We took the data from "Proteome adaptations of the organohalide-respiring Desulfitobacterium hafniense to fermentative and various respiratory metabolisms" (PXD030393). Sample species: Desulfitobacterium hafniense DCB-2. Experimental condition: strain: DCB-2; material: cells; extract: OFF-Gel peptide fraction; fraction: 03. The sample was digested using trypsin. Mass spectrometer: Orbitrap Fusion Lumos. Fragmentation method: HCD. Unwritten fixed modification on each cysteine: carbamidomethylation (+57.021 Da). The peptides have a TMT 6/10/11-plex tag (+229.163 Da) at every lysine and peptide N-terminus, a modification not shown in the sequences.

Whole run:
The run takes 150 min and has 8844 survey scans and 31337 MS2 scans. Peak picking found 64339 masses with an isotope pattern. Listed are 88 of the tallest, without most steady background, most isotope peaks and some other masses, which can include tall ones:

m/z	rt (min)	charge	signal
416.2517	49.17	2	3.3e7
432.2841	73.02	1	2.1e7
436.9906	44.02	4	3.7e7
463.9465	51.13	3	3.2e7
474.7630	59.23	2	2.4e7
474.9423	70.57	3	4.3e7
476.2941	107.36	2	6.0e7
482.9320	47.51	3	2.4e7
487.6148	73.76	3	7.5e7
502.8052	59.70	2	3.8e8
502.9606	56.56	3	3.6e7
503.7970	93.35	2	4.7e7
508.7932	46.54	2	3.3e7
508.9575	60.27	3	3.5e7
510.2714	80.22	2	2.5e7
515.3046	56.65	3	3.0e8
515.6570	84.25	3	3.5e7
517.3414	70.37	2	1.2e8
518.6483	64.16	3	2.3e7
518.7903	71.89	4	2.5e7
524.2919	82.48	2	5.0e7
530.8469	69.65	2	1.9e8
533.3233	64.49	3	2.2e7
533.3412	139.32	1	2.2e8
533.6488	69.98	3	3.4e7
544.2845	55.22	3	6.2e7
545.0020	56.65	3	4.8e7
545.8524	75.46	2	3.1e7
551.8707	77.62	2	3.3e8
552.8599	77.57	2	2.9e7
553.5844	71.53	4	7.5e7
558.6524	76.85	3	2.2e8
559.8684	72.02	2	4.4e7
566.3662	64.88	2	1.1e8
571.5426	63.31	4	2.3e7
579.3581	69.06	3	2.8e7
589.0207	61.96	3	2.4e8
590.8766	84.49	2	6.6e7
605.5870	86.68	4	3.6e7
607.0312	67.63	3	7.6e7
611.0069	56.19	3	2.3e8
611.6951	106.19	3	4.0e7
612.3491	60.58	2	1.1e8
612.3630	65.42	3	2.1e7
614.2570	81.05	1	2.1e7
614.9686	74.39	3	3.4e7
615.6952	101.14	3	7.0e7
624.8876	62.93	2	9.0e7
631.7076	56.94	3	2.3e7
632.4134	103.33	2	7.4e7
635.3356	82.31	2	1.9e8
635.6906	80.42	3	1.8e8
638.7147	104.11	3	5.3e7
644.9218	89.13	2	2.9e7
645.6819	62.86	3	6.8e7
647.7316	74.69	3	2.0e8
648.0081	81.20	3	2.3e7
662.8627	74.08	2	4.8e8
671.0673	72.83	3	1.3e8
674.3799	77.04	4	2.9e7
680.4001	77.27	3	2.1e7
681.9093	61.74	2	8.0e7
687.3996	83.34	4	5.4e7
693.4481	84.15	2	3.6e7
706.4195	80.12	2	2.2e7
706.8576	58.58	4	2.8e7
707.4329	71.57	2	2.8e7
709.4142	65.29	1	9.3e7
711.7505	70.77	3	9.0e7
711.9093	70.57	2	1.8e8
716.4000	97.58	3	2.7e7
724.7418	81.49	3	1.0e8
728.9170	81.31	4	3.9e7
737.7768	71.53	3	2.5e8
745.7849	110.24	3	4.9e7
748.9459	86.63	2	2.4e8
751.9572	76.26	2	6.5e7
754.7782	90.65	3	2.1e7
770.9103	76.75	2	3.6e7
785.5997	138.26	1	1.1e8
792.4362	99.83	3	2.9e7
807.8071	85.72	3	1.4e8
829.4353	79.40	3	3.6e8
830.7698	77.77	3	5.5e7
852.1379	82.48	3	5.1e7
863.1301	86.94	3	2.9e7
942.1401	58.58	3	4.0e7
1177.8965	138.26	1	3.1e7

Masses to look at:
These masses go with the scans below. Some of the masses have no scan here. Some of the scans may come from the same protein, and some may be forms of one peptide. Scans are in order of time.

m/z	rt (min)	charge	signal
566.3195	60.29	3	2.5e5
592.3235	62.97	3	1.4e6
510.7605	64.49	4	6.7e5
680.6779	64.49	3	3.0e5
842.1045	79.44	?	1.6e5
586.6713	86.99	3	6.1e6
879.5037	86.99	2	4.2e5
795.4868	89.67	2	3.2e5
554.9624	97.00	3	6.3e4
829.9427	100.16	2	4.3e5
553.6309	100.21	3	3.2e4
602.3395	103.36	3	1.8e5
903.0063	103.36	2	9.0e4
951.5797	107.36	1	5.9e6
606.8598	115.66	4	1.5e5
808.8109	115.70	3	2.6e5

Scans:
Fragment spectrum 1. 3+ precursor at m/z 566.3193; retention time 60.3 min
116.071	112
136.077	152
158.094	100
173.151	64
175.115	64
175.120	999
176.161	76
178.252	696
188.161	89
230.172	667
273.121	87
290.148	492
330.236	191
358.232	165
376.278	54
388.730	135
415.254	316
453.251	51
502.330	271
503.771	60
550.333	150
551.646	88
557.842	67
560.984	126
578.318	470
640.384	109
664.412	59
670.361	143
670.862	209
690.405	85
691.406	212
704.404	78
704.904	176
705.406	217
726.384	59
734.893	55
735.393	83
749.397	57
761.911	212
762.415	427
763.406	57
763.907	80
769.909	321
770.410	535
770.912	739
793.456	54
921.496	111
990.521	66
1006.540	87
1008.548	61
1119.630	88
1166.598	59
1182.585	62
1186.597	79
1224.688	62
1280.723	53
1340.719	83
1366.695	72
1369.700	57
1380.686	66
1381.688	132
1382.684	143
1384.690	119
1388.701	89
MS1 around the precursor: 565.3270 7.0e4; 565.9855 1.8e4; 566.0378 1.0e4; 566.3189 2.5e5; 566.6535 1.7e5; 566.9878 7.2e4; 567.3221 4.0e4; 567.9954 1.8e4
Peak identities:
  175.120 y1
  290.148 y2
  388.730 y4^2+
  453.251 y5^2+
  1006.540 y6
  503.771 y6^2+
  1119.630 y7
  670.361 y9^2+
  358.232 b1
  415.254 b2
  578.318 b3
  691.406 b4
  921.496 b6
  704.404 b8^2+
  761.911 b9^2+
  158.094 y1-NH3
  273.121 y2-NH3
  330.236 a1
  136.077 immonium Y
  230.172 cleaved tag
  670.862 y9^2+ isotope
Rank 1: QGYITEKEDR
Match confidence: 99%
Competing matches: none in contention
From: ATPase associated with various cellular activities AAA_5 (Dhaf_4082, B8FT75)

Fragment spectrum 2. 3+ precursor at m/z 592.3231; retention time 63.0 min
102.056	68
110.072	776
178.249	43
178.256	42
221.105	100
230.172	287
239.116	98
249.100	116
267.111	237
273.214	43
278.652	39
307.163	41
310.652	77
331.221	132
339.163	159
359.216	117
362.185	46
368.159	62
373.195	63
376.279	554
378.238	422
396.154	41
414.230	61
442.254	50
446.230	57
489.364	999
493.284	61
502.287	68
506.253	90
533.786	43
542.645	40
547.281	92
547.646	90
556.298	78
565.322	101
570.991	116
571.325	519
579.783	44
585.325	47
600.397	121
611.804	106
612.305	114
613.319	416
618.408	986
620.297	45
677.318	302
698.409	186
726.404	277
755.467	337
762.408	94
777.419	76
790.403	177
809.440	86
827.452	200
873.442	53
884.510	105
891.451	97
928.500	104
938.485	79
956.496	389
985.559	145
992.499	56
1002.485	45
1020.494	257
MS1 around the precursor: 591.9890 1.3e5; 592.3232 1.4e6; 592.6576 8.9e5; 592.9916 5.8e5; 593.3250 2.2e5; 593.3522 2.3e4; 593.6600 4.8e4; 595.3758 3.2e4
Peak identities:
  376.279 y1
  489.364 y2
  618.408 y3
  755.467 y4
  378.238 y4^2+
  884.510 y5
  985.559 y6
  493.284 y6^2+
  359.216 b1
  506.253 b2
  620.297 b3
  677.318 b4
  790.403 b5
  891.451 b6
  1020.494 b7
  600.397 y3-H2O
  442.254 b2-CH4SO
  556.298 b3-CH4SO
  613.319 b4-CH4SO
  726.404 b5-CH4SO
  827.452 b6-CH4SO
  873.442 b6-H2O
  956.496 b7-CH4SO
  1002.485 b7-H2O
  331.221 a1
  762.408 a5
  992.499 a7
  570.991 prec-CH4SO^3+
  239.116 internal-EH-CO
  249.100 internal-EH-H2O
  267.111 internal-EH
  368.159 internal-TEH
  396.154 internal-EHE
  102.056 immonium E
  110.072 immonium H
  230.172 cleaved tag
Rank 1: EM(ox)NGITEHELK
Match confidence: 99%
Competing matches: none in contention
From: tetrahydrofolate synthase (Dhaf_4360, B8FVG3)

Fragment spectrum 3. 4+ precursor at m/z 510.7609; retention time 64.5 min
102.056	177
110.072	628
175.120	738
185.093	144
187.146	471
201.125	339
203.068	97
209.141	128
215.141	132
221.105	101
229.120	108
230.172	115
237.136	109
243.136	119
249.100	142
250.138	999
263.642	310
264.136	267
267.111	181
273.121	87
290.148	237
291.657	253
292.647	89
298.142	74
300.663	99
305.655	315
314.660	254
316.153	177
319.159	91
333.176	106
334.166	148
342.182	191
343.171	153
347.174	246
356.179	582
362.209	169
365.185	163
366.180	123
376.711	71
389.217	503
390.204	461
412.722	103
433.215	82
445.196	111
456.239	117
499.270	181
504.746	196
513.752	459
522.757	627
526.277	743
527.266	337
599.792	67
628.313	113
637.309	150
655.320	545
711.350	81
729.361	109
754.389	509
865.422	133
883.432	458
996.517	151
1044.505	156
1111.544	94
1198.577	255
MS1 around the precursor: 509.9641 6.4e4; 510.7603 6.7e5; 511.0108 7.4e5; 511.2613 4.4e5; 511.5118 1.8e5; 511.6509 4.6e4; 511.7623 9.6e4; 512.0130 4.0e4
Peak identities:
  175.120 y1
  290.148 y2
  389.217 y3
  526.277 y4
  263.642 y4^2+
  655.320 y5
  754.389 y6
  883.432 y7
  996.517 y8
  1111.544 y9
  1198.577 y10
  599.792 y10^2+
  390.204 b1
  527.266 b2
  264.136 b2^2+
  628.313 b3
  314.660 b3^2+
  729.361 b4
  365.185 b4^2+
  1044.505 b7
  522.757 b7^2+
  273.121 y2-NH3
  637.309 y5-H2O
  319.159 y5-H2O^2+
  865.422 y7-H2O
  433.215 y7-H2O^2+
  305.655 b3-H2O^2+
  711.350 b4-H2O
  356.179 b4-H2O^2+
  412.722 b5-H2O^2+
  456.239 b6-H2O^2+
  513.752 b7-H2O^2+
  362.209 a1
  499.270 a2
  187.146 internal-TI-CO
  201.125 internal-IS
  203.068 internal-SD
  209.141 internal-HV-CO
  215.141 internal-TI
  229.120 internal-DI
  237.136 internal-HV
  243.136 internal-IE
  249.100 internal-EH-H2O
  267.111 internal-EH
  298.142 internal-ISD-H2O
  316.153 internal-ISD
  366.180 internal-VEH
  445.196 internal-SDIE
  102.056 immonium E
  110.072 immonium H
  230.172 cleaved tag
Rank 1: CHTTISDIEVEHVDR
Match confidence: 99%
Competing matches: none in contention
From: Valine--tRNA ligase (valS, B8FVG4)

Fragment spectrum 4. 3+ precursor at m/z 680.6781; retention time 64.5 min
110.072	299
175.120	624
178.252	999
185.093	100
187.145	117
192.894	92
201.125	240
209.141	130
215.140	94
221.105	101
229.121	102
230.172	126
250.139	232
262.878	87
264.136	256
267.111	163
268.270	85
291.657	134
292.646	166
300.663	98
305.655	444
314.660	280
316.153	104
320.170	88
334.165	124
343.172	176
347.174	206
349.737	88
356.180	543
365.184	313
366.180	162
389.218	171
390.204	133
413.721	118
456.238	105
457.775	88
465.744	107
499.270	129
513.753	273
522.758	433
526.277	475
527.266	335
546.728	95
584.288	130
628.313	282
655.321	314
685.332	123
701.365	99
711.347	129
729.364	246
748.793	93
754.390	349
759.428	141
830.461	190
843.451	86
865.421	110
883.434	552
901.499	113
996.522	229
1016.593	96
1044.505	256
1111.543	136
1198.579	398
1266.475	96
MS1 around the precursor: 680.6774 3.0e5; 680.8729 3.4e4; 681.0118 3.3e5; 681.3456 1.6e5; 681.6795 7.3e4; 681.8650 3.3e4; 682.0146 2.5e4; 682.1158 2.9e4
The same neutral mass as scan 3, in a different charge state and at about the same time. Shared peaks include that scan's y3, y4, y5, y6, y7, y8, y9 and y10.
Peak identities:
  175.120 y1
  389.218 y3
  526.277 y4
  655.321 y5
  754.390 y6
  883.434 y7
  996.522 y8
  1111.543 y9
  1198.579 y10
  390.204 b1
  527.266 b2
  264.136 b2^2+
  628.313 b3
  314.660 b3^2+
  729.364 b4
  365.184 b4^2+
  1044.505 b7
  522.758 b7^2+
  865.421 y7-H2O
  305.655 b3-H2O^2+
  711.347 b4-H2O
  356.180 b4-H2O^2+
  456.238 b6-H2O^2+
  513.753 b7-H2O^2+
  499.270 a2
  701.365 a4
  187.145 internal-TI-CO
  201.125 internal-IS
  215.140 internal-TI
  229.121 internal-DI
  267.111 internal-EH
  316.153 internal-ISD
  366.180 internal-VEH
  110.072 immonium H
  230.172 cleaved tag
Rank 1: CHTTISDIEVEHVDR
Match confidence: 99%
Competing matches: none in contention
From: Valine--tRNA ligase (valS, B8FVG4)

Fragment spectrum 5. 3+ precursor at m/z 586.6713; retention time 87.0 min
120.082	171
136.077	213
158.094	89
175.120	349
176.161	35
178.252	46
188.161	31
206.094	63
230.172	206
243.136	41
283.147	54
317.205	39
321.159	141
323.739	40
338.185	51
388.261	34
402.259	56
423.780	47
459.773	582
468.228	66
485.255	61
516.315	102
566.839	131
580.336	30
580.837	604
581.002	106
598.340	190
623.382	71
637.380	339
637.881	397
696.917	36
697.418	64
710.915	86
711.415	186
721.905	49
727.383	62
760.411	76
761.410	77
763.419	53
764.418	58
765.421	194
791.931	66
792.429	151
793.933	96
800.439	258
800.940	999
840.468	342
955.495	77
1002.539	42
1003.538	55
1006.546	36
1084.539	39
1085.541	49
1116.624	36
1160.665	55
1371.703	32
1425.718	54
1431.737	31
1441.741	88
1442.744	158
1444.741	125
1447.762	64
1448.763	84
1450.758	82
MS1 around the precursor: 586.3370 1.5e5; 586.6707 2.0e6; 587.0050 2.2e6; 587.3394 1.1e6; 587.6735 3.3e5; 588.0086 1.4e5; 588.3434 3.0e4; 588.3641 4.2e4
Peak identities:
  175.120 y1
  338.185 y2
  485.255 y3
  598.340 y4
  727.383 y5
  840.468 y6
  955.495 y7
  1084.539 y8
  317.205 b1
  402.259 b3^2+
  459.773 b4^2+
  516.315 b5^2+
  1160.665 b6
  580.837 b6^2+
  637.380 b7^2+
  710.915 b8^2+
  158.094 y1-NH3
  321.159 y2-NH3
  468.228 y3-NH3
  243.136 internal-LE
  120.082 immonium F
  136.077 immonium Y
  230.172 cleaved tag
  637.881 b7^2+ isotope
  1085.541 y8 isotope
Rank 1: SKEDLELFYR
Match confidence: 99%
Competing matches: none in contention
From: ATPase associated with various cellular activities AAA_5 (Dhaf_4082, B8FT75)

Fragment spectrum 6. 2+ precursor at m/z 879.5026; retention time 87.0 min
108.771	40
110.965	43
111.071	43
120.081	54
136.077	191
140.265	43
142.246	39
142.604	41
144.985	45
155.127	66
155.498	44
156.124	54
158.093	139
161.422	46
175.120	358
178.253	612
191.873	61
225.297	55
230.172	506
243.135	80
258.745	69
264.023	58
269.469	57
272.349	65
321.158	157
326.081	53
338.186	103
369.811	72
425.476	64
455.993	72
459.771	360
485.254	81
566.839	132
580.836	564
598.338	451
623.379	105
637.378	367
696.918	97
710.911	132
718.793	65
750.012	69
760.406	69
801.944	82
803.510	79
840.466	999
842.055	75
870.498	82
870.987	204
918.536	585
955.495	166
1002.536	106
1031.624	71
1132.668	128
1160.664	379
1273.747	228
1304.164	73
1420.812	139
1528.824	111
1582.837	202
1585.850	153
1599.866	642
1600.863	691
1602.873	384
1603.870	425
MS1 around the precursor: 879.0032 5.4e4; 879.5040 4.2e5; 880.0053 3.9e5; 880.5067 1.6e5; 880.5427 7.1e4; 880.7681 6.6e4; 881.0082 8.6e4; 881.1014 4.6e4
The same neutral mass as scan 5, in a different charge state and at about the same time. Shared peaks include scan 5's b7^2+, b8^2+, y1, y2, y3, y4, y6 and y7.
Peak identities:
  175.120 y1
  338.186 y2
  485.254 y3
  598.338 y4
  840.466 y6
  955.495 y7
  803.510 b3
  918.536 b4
  1031.624 b5
  1160.664 b6
  580.836 b6^2+
  1273.747 b7
  637.378 b7^2+
  1420.812 b8
  710.911 b8^2+
  158.093 y1-NH3
  321.158 y2-NH3
  1132.668 a6
  870.498 prec-H2O^2+
  870.987 prec-NH3^2+
  243.135 internal-LE
  120.081 immonium F
  136.077 immonium Y
  230.172 cleaved tag
Rank 1: SKEDLELFYR
Match confidence: 99%
Competing matches: none in contention
From: ATPase associated with various cellular activities AAA_5 (Dhaf_4082, B8FT75)

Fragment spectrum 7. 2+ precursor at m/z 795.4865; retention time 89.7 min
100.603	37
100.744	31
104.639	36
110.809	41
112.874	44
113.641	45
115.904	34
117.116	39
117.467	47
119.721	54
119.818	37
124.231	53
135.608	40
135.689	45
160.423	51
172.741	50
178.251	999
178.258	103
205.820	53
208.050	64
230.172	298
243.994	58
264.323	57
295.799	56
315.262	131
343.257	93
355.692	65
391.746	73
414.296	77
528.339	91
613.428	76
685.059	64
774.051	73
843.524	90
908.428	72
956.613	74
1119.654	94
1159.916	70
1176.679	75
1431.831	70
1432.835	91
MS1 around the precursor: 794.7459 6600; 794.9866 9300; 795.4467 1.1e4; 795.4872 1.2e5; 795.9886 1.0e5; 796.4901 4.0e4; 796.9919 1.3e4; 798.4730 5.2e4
Peak identities:
  1119.654 y8
  1176.679 y9
  343.257 b1
  414.296 b2
  528.339 b4
  843.524 b7
  956.613 b8
  315.262 a1
  230.172 cleaved tag
Rank 1: IAGGLTTIEEK
Match confidence: 99%
Competing matches: none in contention
From: Altronate dehydratase (Dhaf_4418, B8FVM1)

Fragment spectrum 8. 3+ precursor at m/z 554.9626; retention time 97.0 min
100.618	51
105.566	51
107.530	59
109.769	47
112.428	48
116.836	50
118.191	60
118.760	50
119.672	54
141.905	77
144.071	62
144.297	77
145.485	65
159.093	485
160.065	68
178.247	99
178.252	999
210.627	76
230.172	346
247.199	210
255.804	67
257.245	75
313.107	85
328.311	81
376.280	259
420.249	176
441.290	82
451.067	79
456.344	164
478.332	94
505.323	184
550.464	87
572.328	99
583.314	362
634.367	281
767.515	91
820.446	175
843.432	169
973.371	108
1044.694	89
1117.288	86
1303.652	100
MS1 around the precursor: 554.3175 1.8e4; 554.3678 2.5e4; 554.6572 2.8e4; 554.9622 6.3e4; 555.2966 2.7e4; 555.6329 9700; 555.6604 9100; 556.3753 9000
Peak identities:
  376.280 y1
  505.323 y2
  634.367 y3
  820.446 y4
  420.249 b1
  583.314 b2
  843.432 b4
  159.093 immonium W
  230.172 cleaved tag
Rank 1: W(kyn)YPYWEEK
Match confidence: 90%
Competing matches: none in contention
From: Valine--tRNA ligase (valS, B8FVG4)

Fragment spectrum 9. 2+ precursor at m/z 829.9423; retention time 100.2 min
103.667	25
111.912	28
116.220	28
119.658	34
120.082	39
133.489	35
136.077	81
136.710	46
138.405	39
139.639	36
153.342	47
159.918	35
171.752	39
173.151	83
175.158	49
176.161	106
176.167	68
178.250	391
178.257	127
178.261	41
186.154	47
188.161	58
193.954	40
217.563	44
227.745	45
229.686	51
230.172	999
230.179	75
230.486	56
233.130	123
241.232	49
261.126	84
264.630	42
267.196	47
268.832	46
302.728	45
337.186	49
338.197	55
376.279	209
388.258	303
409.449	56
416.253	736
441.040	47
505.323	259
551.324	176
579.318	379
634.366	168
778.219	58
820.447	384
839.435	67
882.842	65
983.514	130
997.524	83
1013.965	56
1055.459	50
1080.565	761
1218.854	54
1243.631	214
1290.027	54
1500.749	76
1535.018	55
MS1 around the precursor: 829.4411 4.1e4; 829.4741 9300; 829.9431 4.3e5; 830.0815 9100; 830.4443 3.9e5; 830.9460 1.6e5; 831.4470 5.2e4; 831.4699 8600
Compared with scan 8, the neutral mass is about 4.00 Da lighter. The peaks in common include that scan's y1, y2, y3 and y4. Shifted by that mass: scan 8's b1 to 416.253, b2 to 579.318, b4 to 839.435.
Peak identities:
  376.279 y1
  505.323 y2
  634.366 y3
  820.447 y4
  983.514 y5
  1080.565 y6
  1243.631 y7
  416.253 b1
  579.318 b2
  839.435 b4
  388.258 a1
  551.324 a2
  233.130 internal-YP-CO
  261.126 internal-YP
  136.077 immonium Y
  230.172 cleaved tag
Rank 1: WYPYWEEK
Match confidence: 99%
Competing matches: none in contention
From: Valine--tRNA ligase (valS, B8FVG4)

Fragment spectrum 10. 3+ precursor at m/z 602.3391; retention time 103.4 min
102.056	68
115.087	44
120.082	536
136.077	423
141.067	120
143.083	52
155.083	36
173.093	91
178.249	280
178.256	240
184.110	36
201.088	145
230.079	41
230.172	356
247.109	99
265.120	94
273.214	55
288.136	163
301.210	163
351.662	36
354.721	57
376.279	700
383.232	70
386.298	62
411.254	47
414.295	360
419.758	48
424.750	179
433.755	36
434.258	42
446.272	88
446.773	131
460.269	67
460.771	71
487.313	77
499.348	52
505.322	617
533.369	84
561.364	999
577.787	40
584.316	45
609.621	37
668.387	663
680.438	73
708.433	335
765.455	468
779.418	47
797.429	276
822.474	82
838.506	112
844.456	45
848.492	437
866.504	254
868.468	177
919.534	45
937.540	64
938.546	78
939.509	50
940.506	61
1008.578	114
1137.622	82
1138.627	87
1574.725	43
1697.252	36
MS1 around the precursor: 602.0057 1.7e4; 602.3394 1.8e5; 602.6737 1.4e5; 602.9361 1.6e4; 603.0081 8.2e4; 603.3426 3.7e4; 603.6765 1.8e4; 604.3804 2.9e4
Peak identities:
  376.279 y1
  505.322 y2
  668.387 y3
  797.429 y4
  868.468 y5
  939.509 y6
  301.210 b1
  414.295 b2
  561.364 b3
  708.433 b4
  765.455 b5
  866.504 b6
  937.540 b7
  1008.578 b8
  1137.622 b9
  487.313 y2-H2O
  779.418 y4-H2O
  848.492 b6-H2O
  919.534 b7-H2O
  273.214 a1
  386.298 a2
  533.369 a3
  680.438 a4
  838.506 a6
  115.087 internal-AA-CO
  143.083 internal-AA
  155.083 internal-TA-H2O
  173.093 internal-TA
  201.088 internal-AE
  102.056 immonium E
  120.082 immonium F
  136.077 immonium Y
  230.172 cleaved tag
  1138.627 b9 isotope
Rank 1: ALFFGTAAEYEK
Match confidence: 99%
Competing matches: none in contention
From: 4Fe-4S ferredoxin iron-sulfur binding domain protein (Dhaf_3155, B8G1C5)

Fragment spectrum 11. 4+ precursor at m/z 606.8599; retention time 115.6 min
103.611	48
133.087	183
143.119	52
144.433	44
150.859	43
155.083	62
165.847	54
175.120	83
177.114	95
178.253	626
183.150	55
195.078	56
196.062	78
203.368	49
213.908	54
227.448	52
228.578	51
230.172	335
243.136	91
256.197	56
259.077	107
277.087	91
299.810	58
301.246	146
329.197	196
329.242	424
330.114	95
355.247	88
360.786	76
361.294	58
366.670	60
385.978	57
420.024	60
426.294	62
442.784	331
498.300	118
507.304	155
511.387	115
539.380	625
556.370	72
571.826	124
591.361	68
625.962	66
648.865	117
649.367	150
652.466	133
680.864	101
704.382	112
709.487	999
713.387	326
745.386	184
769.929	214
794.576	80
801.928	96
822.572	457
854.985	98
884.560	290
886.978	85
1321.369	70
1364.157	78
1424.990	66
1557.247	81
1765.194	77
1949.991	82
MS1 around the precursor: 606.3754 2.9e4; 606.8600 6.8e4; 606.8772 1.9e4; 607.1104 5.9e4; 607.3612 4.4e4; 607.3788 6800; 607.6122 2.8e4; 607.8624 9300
Peak identities:
  175.120 y1
  329.197 y3
  884.560 y6
  442.784 y6^2+
  507.304 y7^2+
  571.826 y8^2+
  680.864 y10^2+
  745.386 y11^2+
  801.928 y12^2+
  886.978 y14^2+
  329.242 b1
  426.294 b2
  539.380 b3
  652.466 b4
  709.487 b5
  822.572 b6
  498.300 y7-H2O^2+
  648.865 y10-CH4SO^2+
  713.387 y11-CH4SO^2+
  769.929 y12-CH4SO^2+
  854.985 y14-CH4SO^2+
  301.246 a1
  511.387 a3
  794.576 a6
  155.083 internal-PG
  243.136 internal-LE
  259.077 internal-EM(ox)-H2O
  277.087 internal-EM(ox)
  556.370 internal-PTK
  230.172 cleaved tag
  649.367 y10-CH4SO^2+ isotope
Rank 1: VPIIGLLEM(ox)AEEPTKPGR
Match confidence: 99%
Competing matches: none in contention
From: Altronate dehydratase (Dhaf_4418, B8FVM1)

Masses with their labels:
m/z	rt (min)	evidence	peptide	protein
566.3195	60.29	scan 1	QGYITEKEDR	ATPase associated with various cellular activities AAA_5 (B8FT75)
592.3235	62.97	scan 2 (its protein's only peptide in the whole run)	EM(ox)NGITEHELK	tetrahydrofolate synthase (B8FVG3) (rests on one peptide)
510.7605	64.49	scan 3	CHTTISDIEVEHVDR	valS
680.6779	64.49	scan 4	CHTTISDIEVEHVDR	valS
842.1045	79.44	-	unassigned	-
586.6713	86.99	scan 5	SKEDLELFYR	ATPase associated with various cellular activities AAA_5 (B8FT75)
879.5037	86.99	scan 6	SKEDLELFYR	ATPase associated with various cellular activities AAA_5 (B8FT75)
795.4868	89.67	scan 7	IAGGLTTIEEK	Altronate dehydratase (B8FVM1)
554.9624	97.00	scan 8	W(kyn)YPYWEEK	valS
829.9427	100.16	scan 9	WYPYWEEK	valS
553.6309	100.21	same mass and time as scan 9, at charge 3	WYPYWEEK	valS
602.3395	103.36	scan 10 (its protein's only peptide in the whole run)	ALFFGTAAEYEK	4Fe-4S ferredoxin iron-sulfur binding domain protein (B8G1C5) (rests on one peptide)
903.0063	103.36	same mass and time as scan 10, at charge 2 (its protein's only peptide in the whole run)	ALFFGTAAEYEK	4Fe-4S ferredoxin iron-sulfur binding domain protein (B8G1C5) (rests on one peptide)
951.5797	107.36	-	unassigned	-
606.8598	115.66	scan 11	VPIIGLLEM(ox)AEEPTKPGR	Altronate dehydratase (B8FVM1)
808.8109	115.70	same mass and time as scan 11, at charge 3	VPIIGLLEM(ox)AEEPTKPGR	Altronate dehydratase (B8FVM1)

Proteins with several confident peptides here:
- Scans 1, 5 and 6: 2 peptides of ATPase associated with various cellular activities AAA_5 (Dhaf_4082, B8FT75). These scans cover residues 17-26 and 271-280 of its 294 residues.
- Scans 3, 4, 8 and 9: 2 peptides of Valine--tRNA ligase (valS, B8FVG4). These scans cover residues 20-27 and 184-198 of its 881 residues.
- Scans 7 and 11: 2 peptides of Altronate dehydratase (Dhaf_4418, B8FVM1). These scans cover residues 235-245 and 256-273 of its 384 residues.